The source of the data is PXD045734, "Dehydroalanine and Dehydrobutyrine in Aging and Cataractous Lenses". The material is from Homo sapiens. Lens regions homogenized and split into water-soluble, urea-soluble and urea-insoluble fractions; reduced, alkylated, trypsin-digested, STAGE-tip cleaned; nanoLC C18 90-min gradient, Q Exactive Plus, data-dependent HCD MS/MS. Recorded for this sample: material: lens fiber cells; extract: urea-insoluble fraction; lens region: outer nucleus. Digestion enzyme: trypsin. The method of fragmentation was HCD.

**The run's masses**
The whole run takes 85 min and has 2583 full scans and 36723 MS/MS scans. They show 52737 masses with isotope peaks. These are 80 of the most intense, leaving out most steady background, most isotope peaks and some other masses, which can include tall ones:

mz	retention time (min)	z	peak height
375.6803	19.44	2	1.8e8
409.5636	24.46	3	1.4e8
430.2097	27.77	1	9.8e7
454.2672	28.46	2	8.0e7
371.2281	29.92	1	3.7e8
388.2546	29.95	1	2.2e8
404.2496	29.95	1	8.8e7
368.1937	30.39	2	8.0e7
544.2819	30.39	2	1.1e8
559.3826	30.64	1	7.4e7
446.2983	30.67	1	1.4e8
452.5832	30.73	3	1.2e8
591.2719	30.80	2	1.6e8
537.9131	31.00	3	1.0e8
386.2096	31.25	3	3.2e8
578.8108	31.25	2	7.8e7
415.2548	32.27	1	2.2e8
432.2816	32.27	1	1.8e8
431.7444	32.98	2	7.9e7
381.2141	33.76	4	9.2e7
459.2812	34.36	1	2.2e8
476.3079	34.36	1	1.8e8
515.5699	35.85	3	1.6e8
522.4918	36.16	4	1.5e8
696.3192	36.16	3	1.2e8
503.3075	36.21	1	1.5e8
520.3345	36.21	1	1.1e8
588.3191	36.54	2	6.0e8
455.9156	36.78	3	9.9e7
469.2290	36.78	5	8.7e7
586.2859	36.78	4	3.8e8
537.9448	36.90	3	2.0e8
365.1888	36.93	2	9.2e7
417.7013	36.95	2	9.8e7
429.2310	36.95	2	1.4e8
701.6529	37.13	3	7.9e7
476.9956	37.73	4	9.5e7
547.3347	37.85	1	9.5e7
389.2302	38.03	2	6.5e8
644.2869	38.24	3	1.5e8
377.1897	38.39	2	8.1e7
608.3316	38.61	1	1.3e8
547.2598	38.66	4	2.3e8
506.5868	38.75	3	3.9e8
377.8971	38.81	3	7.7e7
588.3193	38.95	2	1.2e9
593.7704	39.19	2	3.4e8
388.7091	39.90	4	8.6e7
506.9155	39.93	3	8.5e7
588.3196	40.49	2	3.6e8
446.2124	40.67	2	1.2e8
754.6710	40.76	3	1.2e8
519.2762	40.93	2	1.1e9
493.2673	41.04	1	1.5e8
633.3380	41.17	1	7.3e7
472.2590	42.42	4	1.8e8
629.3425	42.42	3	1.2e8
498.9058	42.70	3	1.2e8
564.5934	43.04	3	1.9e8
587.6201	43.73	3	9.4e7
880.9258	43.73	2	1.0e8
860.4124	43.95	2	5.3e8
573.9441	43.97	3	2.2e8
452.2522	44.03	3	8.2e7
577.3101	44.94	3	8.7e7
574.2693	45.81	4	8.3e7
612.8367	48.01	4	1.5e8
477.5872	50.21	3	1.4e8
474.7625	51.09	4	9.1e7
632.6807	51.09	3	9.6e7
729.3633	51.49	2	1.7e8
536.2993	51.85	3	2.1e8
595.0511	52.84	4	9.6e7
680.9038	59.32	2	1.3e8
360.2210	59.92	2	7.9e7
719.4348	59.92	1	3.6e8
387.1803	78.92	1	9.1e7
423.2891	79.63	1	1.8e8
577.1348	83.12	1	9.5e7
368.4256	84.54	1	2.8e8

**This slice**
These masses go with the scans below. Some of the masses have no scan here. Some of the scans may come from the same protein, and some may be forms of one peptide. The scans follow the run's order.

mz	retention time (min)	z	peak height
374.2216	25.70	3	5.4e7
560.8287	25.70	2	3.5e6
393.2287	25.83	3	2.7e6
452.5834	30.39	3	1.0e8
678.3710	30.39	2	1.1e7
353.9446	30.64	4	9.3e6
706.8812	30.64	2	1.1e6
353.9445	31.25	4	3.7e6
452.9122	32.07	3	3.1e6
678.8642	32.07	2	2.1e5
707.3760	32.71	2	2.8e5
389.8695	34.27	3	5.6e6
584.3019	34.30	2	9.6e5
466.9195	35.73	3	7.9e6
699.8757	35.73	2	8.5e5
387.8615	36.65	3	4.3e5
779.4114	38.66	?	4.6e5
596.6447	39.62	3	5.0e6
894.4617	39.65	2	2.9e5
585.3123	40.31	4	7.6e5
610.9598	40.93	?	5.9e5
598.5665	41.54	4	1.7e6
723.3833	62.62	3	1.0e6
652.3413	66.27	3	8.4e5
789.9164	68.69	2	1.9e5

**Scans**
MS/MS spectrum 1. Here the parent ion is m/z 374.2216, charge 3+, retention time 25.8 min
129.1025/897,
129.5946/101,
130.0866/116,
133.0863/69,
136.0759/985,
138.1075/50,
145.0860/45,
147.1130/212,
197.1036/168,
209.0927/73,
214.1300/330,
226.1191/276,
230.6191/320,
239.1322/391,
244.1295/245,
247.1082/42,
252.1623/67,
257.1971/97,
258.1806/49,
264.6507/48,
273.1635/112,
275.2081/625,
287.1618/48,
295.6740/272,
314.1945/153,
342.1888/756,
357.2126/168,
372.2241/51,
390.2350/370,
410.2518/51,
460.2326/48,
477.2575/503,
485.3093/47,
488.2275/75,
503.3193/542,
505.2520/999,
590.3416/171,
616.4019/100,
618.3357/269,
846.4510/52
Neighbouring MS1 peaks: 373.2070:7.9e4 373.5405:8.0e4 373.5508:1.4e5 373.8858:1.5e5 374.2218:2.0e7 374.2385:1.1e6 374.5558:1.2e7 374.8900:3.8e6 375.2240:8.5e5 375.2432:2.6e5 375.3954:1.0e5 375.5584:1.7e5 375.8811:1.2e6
Rank 1: GRQYLLDKK (99%)
Source protein: Gamma-crystallin S (CRYGS, P22914)
Explained peaks: y1-H2O 129.1025 | y2-NH3²⁺ 129.5946 | y1-NH3 130.0866 | Y immonium 136.0759 | y2²⁺ 138.1075 | y1 147.1130 | b2-NH3 197.1036 | b2 214.1300 | int DK 244.1295 | y4²⁺ 252.1623 | y2-H2O 257.1971 | y2-NH3 258.1806 | y2 275.2081 | a3 314.1945 | b3 342.1888 | b6-H2O²⁺ 357.2126 | y3-H2O 372.2241 | y3 390.2350 | a4 477.2575 | y4-H2O 485.3093 | b4-NH3 488.2275 | y4 503.3193 | b4 505.2520 | a5 590.3416 | y5 616.4019 | b5 618.3357 | b7 846.4510

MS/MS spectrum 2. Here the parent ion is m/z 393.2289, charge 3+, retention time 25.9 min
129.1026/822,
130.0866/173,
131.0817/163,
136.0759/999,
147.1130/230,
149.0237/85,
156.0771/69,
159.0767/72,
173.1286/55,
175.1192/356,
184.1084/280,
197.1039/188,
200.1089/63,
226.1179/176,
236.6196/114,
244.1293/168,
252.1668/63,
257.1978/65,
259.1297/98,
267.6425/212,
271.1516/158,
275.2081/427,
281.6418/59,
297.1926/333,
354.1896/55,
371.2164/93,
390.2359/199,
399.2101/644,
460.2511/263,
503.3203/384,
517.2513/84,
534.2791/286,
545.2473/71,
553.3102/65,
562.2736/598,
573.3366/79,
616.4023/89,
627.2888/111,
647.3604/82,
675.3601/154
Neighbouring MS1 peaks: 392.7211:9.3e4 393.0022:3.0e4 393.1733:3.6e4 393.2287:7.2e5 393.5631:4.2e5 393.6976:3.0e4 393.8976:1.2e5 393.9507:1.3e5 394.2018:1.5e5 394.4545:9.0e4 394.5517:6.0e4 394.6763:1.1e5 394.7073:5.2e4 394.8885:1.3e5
Relative to scan 1, the neutral mass is about 57.02 Da heavier. Recurring here: that scan's y1, y2, y3, y4, y4²⁺ and y5. Moved by the same mass: that scan's b2 to 271.1516, b3 to 399.2101, b4 to 562.2736, b5 to 675.3601.
Rank 1: [+57.0215]-GRQYLLDKK (70%); or something else (30%)
Source protein: Gamma-crystallin S (CRYGS, P22914), if the peptide is right
Explained peaks: y1-H2O 129.1026 | y1-NH3 130.0866 | Y immonium 136.0759 | y1 147.1130 | b3²⁺ 200.1089 | int DK 244.1293 | y4²⁺ 252.1668 | y2-H2O 257.1978 | b2 271.1516 | y2 275.2081 | b4²⁺ 281.6418 | a3 371.2164 | y3 390.2359 | b3 399.2101 | y4 503.3203 | a4 534.2791 | b4-NH3 545.2473 | b4 562.2736 | y5 616.4023 | a5 647.3604 | b5 675.3601

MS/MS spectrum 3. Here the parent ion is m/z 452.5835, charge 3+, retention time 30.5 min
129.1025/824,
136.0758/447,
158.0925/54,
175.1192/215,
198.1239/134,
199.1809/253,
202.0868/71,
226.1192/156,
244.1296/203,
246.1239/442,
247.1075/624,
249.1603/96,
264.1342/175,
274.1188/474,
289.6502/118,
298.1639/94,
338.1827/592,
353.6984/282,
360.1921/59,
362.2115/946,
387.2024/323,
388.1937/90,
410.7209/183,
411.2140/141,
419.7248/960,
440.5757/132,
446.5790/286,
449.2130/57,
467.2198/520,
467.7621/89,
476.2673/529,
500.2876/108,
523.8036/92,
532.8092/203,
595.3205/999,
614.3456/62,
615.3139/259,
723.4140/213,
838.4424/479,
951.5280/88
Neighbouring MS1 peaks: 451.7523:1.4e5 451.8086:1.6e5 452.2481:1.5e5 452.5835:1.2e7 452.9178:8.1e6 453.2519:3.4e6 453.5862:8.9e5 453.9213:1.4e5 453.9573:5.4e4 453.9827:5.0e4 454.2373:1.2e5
Rank 1: QYLLDKKEYR (99%)
Source protein: Gamma-crystallin S (CRYGS, P22914)
Explained peaks: Y immonium 136.0758 | y1-NH3 158.0925 | y1 175.1192 | int DK 244.1296 | a2 264.1342 | b2-H2O 274.1188 | y4-NH3²⁺ 289.6502 | y4²⁺ 298.1639 | y2 338.1827 | y5-NH3²⁺ 353.6984 | y5²⁺ 362.2115 | b3-H2O 387.2024 | y6-H2O²⁺ 410.7209 | y6-NH3²⁺ 411.2140 | y6²⁺ 419.7248 | precursor-H2O³⁺ 446.5790 | y3-H2O 449.2130 | y7²⁺ 476.2673 | b4-H2O 500.2876 | y8-H2O²⁺ 523.8036 | y8²⁺ 532.8092 | y4 595.3205 | y9²⁺ 614.3456 | b5-H2O 615.3139 | y5 723.4140 | y6 838.4424 | y7 951.5280

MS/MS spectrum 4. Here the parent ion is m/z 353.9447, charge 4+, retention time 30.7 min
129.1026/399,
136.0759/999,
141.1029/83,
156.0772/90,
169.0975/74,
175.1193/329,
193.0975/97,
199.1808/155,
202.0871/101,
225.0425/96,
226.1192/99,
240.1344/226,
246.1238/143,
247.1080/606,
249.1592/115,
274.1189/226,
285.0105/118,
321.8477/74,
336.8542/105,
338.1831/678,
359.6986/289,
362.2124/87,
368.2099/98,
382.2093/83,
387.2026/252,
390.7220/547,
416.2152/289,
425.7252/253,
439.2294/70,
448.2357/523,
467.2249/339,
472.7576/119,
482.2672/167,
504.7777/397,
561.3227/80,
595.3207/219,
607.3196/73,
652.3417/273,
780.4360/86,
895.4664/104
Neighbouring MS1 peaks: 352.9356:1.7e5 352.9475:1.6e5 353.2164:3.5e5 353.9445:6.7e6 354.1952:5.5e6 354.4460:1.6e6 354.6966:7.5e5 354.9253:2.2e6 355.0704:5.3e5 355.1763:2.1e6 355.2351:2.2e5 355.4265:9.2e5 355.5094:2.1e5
Rank 1: QYLLDK[+57.0215]KEYR (35%); or QYLLDKK[+57.0215]EYR (35%); or something else (30%)
The doubt is over which residue is modified.
Source protein: Gamma-crystallin S (CRYGS, P22914), if the peptide is right
Explained peaks (best match): Y immonium 136.0759 | y1 175.1193 | b2-H2O 274.1189 | y7³⁺ 336.8542 | y2 338.1831 | y5-NH3²⁺ 382.2093 | b3-H2O 387.2026 | y5²⁺ 390.7220 | y6-H2O²⁺ 439.2294 | y6²⁺ 448.2357 | y3 467.2249 | y7²⁺ 504.7777 | y8²⁺ 561.3227 | y4 595.3207 | y5 780.4360 | y6 895.4664

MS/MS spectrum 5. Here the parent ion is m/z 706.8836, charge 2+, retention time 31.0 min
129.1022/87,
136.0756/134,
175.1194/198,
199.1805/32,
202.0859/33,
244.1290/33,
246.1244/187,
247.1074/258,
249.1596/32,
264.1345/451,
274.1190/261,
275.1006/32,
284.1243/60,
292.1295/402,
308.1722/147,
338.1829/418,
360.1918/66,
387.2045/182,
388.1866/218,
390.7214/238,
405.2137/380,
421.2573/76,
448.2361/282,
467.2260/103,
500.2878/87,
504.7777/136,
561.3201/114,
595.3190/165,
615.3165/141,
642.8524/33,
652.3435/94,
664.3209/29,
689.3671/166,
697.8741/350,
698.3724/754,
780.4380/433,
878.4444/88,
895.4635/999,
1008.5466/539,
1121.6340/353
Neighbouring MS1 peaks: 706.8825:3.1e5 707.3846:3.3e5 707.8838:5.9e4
Rank 1: QYLLDK[+57.0215]KEYR (40%); or QYLLDKK[+57.0215]EYR (35%); or something else (25%)
The doubt is over which residue is modified.
Source protein: Gamma-crystallin S (CRYGS, P22914), if the peptide is right
Explained peaks (best match): Y immonium 136.0756 | y1 175.1194 | a2 264.1345 | b2-H2O 274.1190 | b2-NH3 275.1006 | b2 292.1295 | y2 338.1829 | b3-H2O 387.2045 | b3-NH3 388.1866 | y5²⁺ 390.7214 | b3 405.2137 | y6²⁺ 448.2361 | y3 467.2260 | b4-H2O 500.2878 | y7²⁺ 504.7777 | y8²⁺ 561.3201 | y4 595.3190 | b5-H2O 615.3165 | y9²⁺ 642.8524 | precursor-H2O²⁺ 697.8741 | precursor-NH3²⁺ 698.3724 | y5 780.4380 | y6-NH3 878.4444 | y6 895.4635 | y7 1008.5466 | y8 1121.6340

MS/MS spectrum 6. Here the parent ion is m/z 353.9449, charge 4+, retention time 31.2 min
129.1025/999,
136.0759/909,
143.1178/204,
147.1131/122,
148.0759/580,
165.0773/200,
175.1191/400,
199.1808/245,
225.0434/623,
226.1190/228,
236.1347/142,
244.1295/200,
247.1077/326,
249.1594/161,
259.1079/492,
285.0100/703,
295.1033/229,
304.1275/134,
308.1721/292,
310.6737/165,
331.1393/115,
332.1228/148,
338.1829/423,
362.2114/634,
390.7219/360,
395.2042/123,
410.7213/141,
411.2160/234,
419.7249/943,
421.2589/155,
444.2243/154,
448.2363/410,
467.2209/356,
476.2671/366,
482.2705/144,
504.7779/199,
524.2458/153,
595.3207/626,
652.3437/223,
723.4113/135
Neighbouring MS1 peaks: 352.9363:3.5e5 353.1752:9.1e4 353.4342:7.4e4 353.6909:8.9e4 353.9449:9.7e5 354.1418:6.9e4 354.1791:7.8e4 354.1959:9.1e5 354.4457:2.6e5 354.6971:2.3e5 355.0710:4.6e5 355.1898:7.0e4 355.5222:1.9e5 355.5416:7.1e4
Compared with scan 3, this peptide measures about 57.02 Da heavier. Recurring here: scan 3's y1, y2, y4, y5, y5²⁺, y6²⁺ and y7²⁺.
Rank 1: [+57.0215]-QYLLDKKEYR (65%); or something else (35%)
Source protein: Gamma-crystallin S (CRYGS, P22914), if the peptide is right
Explained peaks: Y immonium 136.0759 | y1 175.1191 | int DK 244.1295 | b2-H2O 331.1393 | b2-NH3 332.1228 | y2 338.1829 | y5²⁺ 362.2114 | y6-H2O²⁺ 410.7213 | y6-NH3²⁺ 411.2160 | y6²⁺ 419.7249 | b3-H2O 444.2243 | y3 467.2209 | y7²⁺ 476.2671 | y4 595.3207 | y5 723.4113

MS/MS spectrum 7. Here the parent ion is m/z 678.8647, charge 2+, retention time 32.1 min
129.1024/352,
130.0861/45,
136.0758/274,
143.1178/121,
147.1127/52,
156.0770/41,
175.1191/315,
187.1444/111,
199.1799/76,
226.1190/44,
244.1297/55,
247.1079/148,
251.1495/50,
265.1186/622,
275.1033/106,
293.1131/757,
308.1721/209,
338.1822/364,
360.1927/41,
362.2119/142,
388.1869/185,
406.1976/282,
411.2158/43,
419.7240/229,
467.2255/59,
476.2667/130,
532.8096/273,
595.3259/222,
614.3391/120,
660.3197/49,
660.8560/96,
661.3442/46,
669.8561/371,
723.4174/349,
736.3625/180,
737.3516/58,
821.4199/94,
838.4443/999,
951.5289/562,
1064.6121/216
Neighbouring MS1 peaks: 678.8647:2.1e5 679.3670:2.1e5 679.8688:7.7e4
Compared with scan 3, the neutral mass is about 0.99 Da heavier. Shared peaks include that scan's y5, y5²⁺, y6, y6²⁺, y7, y7²⁺, y8²⁺ and y9²⁺.
Rank 1: Q[+0.9840]YLLDKKEYR (99%)
Source protein: Gamma-crystallin S (CRYGS, P22914)
Explained peaks: Y immonium 136.0758 | y1 175.1191 | int DK 244.1297 | a2 265.1186 | b2-H2O 275.1033 | b2 293.1131 | y2 338.1822 | y5²⁺ 362.2119 | b3-H2O 388.1869 | b3 406.1976 | y6-NH3²⁺ 411.2158 | y6²⁺ 419.7240 | y3 467.2255 | y7²⁺ 476.2667 | y8²⁺ 532.8096 | y4 595.3259 | y9²⁺ 614.3391 | precursor-H2O²⁺ 669.8561 | y5 723.4174 | y6-NH3 821.4199 | y6 838.4443 | y7 951.5289 | y8 1064.6121

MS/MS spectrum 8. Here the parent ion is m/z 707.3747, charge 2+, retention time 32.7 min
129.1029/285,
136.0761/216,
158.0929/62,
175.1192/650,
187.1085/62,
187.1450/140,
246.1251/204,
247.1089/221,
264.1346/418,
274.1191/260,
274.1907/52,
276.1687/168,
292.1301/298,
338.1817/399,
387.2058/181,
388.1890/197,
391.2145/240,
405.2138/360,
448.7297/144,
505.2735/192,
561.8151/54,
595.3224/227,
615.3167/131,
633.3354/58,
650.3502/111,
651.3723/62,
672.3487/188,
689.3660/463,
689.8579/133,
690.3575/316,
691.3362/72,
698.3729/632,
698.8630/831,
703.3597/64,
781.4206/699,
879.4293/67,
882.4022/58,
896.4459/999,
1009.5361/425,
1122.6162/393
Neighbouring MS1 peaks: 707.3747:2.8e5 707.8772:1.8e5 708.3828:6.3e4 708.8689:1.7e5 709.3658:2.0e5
Compared with scan 3, this peptide measures about 58.01 Da heavier. Shared peaks include that scan's y1, y2 and y4. Shifted by that mass, divided by the ion's charge: scan 3's y5 to 781.4206, y5²⁺ to 391.2145, y6 to 896.4459, y6²⁺ to 448.7297, y7 to 1009.5361.
Rank 1: QYLLDK[+58.0055]KEYR (75%); or something else (25%)
Source protein: Gamma-crystallin S (CRYGS, P22914), if the peptide is right
Explained peaks: Y immonium 136.0761 | y1-NH3 158.0929 | y1 175.1192 | a2 264.1346 | b2-H2O 274.1191 | b2 292.1301 | y2 338.1817 | b3-H2O 387.2058 | b3-NH3 388.1890 | y5²⁺ 391.2145 | b3 405.2138 | y6²⁺ 448.7297 | y7²⁺ 505.2735 | y8²⁺ 561.8151 | y4 595.3224 | b5-H2O 615.3167 | b5 633.3354 | precursor-H2O²⁺ 698.3729 | precursor-NH3²⁺ 698.8630 | y5 781.4206 | y6-NH3 879.4293 | y6 896.4459 | y7 1009.5361 | y8 1122.6162

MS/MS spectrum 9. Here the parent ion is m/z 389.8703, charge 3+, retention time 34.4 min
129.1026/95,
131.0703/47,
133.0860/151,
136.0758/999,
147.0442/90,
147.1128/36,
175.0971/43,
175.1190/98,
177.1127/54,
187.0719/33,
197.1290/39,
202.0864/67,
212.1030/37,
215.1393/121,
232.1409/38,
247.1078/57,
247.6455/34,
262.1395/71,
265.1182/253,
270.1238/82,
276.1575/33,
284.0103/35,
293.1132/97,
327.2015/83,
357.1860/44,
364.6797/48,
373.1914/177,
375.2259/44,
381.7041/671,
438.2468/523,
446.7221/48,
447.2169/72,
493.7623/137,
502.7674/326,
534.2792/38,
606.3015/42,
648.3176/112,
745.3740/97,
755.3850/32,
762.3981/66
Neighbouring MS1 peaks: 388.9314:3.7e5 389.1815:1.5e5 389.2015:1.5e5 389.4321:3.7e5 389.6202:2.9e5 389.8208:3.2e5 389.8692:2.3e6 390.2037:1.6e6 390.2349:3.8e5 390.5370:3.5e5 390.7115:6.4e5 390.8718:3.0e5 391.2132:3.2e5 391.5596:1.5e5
Rank 1: YELPNYRGR (99%)
Source protein: Gamma-crystallin S (CRYGS, P22914) (or a close relative)
Explained peaks: Y immonium 136.0758 | y1 175.1190 | int PN 212.1030 | y2 232.1409 | a2 265.1182 | y4²⁺ 276.1575 | b2 293.1132 | y6-NH3²⁺ 373.1914 | y6²⁺ 381.7041 | y7²⁺ 438.2468 | y8-H2O²⁺ 493.7623 | y8²⁺ 502.7674 | y4-NH3 534.2792 | y5-NH3 648.3176 | y6-NH3 745.3740 | y6 762.3981

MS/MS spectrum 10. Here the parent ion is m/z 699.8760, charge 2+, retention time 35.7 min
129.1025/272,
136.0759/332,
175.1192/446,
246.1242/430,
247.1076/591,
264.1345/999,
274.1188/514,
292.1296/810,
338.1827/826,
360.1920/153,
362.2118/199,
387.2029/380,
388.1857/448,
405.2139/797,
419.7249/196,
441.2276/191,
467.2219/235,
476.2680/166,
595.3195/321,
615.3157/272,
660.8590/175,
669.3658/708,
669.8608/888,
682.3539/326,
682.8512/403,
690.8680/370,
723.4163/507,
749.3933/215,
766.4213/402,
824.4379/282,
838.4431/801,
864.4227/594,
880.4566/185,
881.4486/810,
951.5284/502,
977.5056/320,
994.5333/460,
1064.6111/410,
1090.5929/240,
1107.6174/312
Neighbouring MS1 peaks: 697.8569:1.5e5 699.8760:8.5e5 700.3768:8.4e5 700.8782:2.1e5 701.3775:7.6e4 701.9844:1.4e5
Compared with scan 3, the neutral mass is about 43.01 Da heavier. Recurring here: that scan's y1, y2 and y4. Moved by the same mass, divided by the ion's charge: that scan's y5 to 766.4213, y6 to 881.4486, y6²⁺ to 441.2276, y7 to 994.5333.
Rank 1: QYLLDK[+43.0058]KEYR (90%)
Source protein: Gamma-crystallin S (CRYGS, P22914)
Explained peaks: Y immonium 136.0759 | y1 175.1192 | a2 264.1345 | b2-H2O 274.1188 | b2 292.1296 | y2 338.1827 | b3-H2O 387.2029 | b3-NH3 388.1857 | b3 405.2139 | y6²⁺ 441.2276 | y3 467.2219 | y4 595.3195 | b5-H2O 615.3157 | precursor-H2O²⁺ 690.8680 | y5-NH3 749.3933 | y5 766.4213 | y6-NH3 864.4227 | y6 881.4486 | y7-NH3 977.5056 | y7 994.5333 | y8-NH3 1090.5929 | y8 1107.6174

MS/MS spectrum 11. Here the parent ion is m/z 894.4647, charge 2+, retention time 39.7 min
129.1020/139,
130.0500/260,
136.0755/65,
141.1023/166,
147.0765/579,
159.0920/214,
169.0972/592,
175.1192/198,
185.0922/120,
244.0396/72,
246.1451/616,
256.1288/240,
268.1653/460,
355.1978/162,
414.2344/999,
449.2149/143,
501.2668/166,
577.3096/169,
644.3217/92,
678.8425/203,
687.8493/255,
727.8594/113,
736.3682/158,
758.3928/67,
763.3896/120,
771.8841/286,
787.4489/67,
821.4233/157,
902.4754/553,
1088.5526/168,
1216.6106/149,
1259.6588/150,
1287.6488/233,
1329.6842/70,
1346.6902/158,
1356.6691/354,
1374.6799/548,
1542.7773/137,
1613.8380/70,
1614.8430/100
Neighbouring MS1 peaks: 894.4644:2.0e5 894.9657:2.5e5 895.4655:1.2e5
Rank 1: EYRKPIDWGAASPAVQ (99%)
Source protein: Gamma-crystallin S (CRYGS, P22914)
Explained peaks: y1-NH3 130.0500 | Y immonium 136.0755 | int PA-CO 141.1023 | y1 147.0765 | W immonium 159.0920 | int PA 169.0972 | int SP 185.0922 | y2 246.1451 | int ASP 256.1288 | int PAV 268.1653 | int SPAV 355.1978 | y4 414.2344 | b3 449.2149 | y5 501.2668 | b4 577.3096 | b11²⁺ 644.3217 | b12-H2O²⁺ 678.8425 | b12²⁺ 687.8493 | b13-NH3²⁺ 727.8594 | b13²⁺ 736.3682 | b14²⁺ 771.8841 | b6 787.4489 | b15²⁺ 821.4233 | b7 902.4754 | b8 1088.5526 | b10 1216.6106 | a11 1259.6588 | b11 1287.6488 | a12 1346.6902 | b12-H2O 1356.6691 | b12 1374.6799 | b14 1542.7773

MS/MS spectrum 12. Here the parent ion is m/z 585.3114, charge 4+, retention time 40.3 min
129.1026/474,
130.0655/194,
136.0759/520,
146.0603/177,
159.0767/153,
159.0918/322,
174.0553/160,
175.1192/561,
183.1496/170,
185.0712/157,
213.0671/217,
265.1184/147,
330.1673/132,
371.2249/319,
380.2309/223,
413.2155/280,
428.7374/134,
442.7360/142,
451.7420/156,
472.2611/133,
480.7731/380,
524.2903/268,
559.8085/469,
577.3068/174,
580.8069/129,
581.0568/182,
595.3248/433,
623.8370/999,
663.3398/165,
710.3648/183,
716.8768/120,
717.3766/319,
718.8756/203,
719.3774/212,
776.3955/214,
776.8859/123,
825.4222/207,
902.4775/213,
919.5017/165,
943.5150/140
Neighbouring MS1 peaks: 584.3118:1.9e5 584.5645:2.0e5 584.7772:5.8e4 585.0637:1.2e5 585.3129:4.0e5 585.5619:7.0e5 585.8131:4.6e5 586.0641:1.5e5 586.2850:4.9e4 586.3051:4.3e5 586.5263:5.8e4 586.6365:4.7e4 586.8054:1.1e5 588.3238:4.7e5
Rank 1: EYRKPIDW[+3.9949]GAASPAVQSFRR (40%); or something else (60%)
Source protein: Gamma-crystallin S (CRYGS, P22914), if the peptide is right
Explained peaks: Y immonium 136.0759 | int AS 159.0767 | W immonium 159.0918 | y1 175.1192 | a2 265.1184 | b7-H2O²⁺ 442.7360 | b7²⁺ 451.7420 | y8-NH3²⁺ 472.2611 | y8²⁺ 480.7731 | y9²⁺ 524.2903 | y10²⁺ 559.8085 | b4 577.3068 | precursor-H2O⁴⁺ 580.8069 | precursor-NH3⁴⁺ 581.0568 | y11²⁺ 595.3248 | y12²⁺ 623.8370 | y13-NH3²⁺ 710.3648 | y13²⁺ 718.8756 | y13²⁺ M+1 719.3774 | y14²⁺ 776.3955 | b7 902.4775 | y8-NH3 943.5150

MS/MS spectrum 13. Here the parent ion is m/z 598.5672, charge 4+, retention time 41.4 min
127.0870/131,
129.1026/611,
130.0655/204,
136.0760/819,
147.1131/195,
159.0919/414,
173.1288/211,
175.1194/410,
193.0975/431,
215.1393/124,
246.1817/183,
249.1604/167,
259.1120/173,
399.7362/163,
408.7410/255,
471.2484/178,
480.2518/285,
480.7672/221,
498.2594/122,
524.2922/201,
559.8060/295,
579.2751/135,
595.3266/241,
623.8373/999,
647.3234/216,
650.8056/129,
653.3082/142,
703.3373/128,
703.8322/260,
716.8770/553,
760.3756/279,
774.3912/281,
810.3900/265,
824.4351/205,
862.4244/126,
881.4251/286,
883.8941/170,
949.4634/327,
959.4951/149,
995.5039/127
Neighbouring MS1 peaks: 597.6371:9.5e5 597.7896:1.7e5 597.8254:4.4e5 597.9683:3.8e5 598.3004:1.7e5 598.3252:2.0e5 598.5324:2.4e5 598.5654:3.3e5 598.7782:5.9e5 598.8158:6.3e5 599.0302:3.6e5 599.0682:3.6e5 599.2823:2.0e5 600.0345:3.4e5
Rank 1: EYRK[+57.0215]PIDWGAASPAVQSFRR (25%); or [+57.0215]-EYRKPIDWGAASPAVQSFRR (5%); or something else (70%)
The doubt is over which residue is modified.
Source protein: Gamma-crystallin S (CRYGS, P22914), if the peptide is right
Explained peaks (best match): Y immonium 136.0760 | W immonium 159.0919 | y1 175.1194 | b7-H2O²⁺ 471.2484 | b7²⁺ 480.2518 | y9²⁺ 524.2922 | y10²⁺ 559.8060 | y11²⁺ 595.3266 | y12²⁺ 623.8373 | y13²⁺ 716.8770 | y14²⁺ 774.3912 | b7 959.4951

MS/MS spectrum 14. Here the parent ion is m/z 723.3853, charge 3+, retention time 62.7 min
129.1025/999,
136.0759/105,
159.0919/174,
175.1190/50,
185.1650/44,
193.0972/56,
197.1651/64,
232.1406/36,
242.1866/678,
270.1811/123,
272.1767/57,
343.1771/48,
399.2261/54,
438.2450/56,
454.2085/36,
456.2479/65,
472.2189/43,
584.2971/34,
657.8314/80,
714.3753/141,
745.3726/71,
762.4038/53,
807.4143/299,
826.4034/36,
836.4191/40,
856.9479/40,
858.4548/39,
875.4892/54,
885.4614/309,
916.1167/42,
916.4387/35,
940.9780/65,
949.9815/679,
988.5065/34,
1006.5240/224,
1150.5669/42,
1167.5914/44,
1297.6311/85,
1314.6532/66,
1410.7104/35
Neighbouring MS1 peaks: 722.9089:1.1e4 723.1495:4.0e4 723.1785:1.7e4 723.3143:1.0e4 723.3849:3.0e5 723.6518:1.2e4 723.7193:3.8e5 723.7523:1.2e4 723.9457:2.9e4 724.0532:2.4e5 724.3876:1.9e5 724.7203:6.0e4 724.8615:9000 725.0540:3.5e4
Against scan 9, the neutral mass is about 1000.55 Da heavier. Recurring here: that scan's y1, y2, y6 and y7²⁺.
Rank 1: [+57.0215]-VLEGVWIFYELPNYRGR (85%); or something else (15%)
Source protein: Gamma-crystallin S (CRYGS, P22914)
Explained peaks: a1 129.1025 | Y immonium 136.0759 | W immonium 159.0919 | y1 175.1190 | y2 232.1406 | a2 242.1866 | b2 270.1811 | int GVW 343.1771 | b3 399.2261 | y7²⁺ 438.2450 | b4 456.2479 | int EGVW 472.2189 | y9²⁺ 584.2971 | y10²⁺ 657.8314 | y11²⁺ 714.3753 | y6-NH3 745.3726 | y6 762.4038 | y12²⁺ 807.4143 | y13²⁺ 856.9479 | y7-NH3 858.4548 | y7 875.4892 | y14²⁺ 885.4614 | y15-H2O²⁺ 940.9780 | y15²⁺ 949.9815 | b16-H2O²⁺ 988.5065 | y16²⁺ 1006.5240 | y9-NH3 1150.5669 | y9 1167.5914 | y10-NH3 1297.6311 | y10 1314.6532 | y11-NH3 1410.7104

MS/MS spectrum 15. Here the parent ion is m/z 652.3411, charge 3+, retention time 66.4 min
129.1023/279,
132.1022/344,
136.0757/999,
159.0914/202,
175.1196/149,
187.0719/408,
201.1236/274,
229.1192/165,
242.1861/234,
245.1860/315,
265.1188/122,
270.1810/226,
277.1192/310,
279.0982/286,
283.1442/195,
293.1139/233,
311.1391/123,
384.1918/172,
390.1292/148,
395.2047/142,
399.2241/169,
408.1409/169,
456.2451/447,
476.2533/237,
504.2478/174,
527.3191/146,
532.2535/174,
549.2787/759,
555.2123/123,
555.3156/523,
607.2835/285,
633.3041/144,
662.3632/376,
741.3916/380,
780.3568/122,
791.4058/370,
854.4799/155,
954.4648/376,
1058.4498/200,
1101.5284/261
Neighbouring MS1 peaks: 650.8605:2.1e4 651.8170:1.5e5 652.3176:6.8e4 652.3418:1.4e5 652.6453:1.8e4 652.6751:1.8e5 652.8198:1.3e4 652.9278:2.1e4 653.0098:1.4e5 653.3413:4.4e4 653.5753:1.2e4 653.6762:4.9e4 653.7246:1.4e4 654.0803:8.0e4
Against scan 14, the neutral mass is about 213.13 Da lighter. The peaks in common include that scan's b2, b3, b4 and y1. Shifted by that mass: that scan's y6 to 549.2787 (y4 here), y7 to 662.3632 (y5 here), y9 to 954.4648 (y7 here), y10 to 1101.5284 (y8 here).
Rank 1: [+57.0215]-VLEGVWIFYELPNYR (75%); or something else (25%)
Source protein: Gamma-crystallin S (CRYGS, P22914), if the peptide is right
Explained peaks: a1 129.1023 | Y immonium 136.0757 | W immonium 159.0914 | y1 175.1196 | int EG 187.0719 | a2 242.1861 | int YE-CO 265.1188 | b2 270.1810 | int FY-CO 283.1442 | int YE 293.1139 | int FY 311.1391 | b3 399.2241 | b4 456.2451 | a5 527.3191 | y4-NH3 532.2535 | y4 549.2787 | b5 555.3156 | y5 662.3632 | b6 741.3916 | y6 791.4058 | b7 854.4799 | y7 954.4648 | y8 1101.5284

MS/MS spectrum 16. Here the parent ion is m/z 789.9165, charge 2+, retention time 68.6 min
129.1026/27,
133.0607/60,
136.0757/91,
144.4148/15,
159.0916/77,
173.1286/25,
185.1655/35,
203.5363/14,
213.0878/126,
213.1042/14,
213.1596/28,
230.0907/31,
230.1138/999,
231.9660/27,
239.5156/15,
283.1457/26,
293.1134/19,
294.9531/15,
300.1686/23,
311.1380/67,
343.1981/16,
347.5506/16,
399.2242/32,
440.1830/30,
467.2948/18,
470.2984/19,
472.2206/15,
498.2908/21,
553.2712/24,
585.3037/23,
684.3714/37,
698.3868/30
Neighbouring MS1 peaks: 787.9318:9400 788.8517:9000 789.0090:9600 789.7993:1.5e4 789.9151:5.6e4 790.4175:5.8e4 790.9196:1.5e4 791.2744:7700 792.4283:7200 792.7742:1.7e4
Rank 1: VLEGVWIFYELPN (99%)
Source protein: Gamma-crystallin S (CRYGS, P22914)
Explained peaks: y1 133.0607 | Y immonium 136.0757 | W immonium 159.0916 | a2 185.1655 | y2-NH3 213.0878 | b2 213.1596 | y2 230.1138 | int FY-CO 283.1457 | int YE 293.1134 | int WI 300.1686 | int FY 311.1380 | y3 343.1981 | b4 399.2242 | int FYE 440.1830 | a5 470.2984 | int EGVW 472.2206 | b5 498.2908 | b6 684.3714

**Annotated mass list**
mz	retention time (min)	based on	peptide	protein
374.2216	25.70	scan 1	GRQYLLDKK	CRYGS
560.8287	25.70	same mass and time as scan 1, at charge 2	GRQYLLDKK	CRYGS
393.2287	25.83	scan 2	[+57.0215]-GRQYLLDKK (uncertain)	CRYGS, if the peptide is right
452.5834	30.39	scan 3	QYLLDKKEYR	CRYGS
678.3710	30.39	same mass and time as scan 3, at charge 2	QYLLDKKEYR	CRYGS
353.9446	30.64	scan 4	QYLLDK[+57.0215]KEYR (only a guess)	CRYGS, if the peptide is right
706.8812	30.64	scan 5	QYLLDK[+57.0215]KEYR (only a guess)	CRYGS, if the peptide is right
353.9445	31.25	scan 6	[+57.0215]-QYLLDKKEYR (uncertain)	CRYGS, if the peptide is right
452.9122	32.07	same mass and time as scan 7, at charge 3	Q[+0.9840]YLLDKKEYR	CRYGS
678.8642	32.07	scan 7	Q[+0.9840]YLLDKKEYR	CRYGS
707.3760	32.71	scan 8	QYLLDK[+58.0055]KEYR (uncertain)	CRYGS, if the peptide is right
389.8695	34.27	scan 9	YELPNYRGR	CRYGS (or a close relative)
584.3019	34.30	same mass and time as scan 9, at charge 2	YELPNYRGR	CRYGS (or a close relative)
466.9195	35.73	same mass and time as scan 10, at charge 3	QYLLDK[+43.0058]KEYR	CRYGS
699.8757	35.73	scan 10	QYLLDK[+43.0058]KEYR	CRYGS
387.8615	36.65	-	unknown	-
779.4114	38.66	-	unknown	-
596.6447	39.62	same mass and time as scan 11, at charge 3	EYRKPIDWGAASPAVQ	CRYGS
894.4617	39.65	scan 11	EYRKPIDWGAASPAVQ	CRYGS
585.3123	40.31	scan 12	EYRKPIDW[+3.9949]GAASPAVQSFRR (only a guess)	CRYGS, if the peptide is right
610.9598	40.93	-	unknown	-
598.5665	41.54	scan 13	EYRK[+57.0215]PIDWGAASPAVQSFRR (only a guess)	CRYGS, if the peptide is right
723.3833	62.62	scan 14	[+57.0215]-VLEGVWIFYELPNYRGR	CRYGS
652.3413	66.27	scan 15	[+57.0215]-VLEGVWIFYELPNYR (uncertain)	CRYGS, if the peptide is right
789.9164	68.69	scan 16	VLEGVWIFYELPN	CRYGS

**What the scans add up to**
- Scans 1, 3, 7, 9, 10, 11, 14 and 16: 6 peptides of Gamma-crystallin S (CRYGS, P22914). These scans cover residues 132-171 of its 178 residues. 1 of the peptides could also come from a close relative. Scans 2, 4, 5, 6, 8, 12, 13 and 15 may belong here too.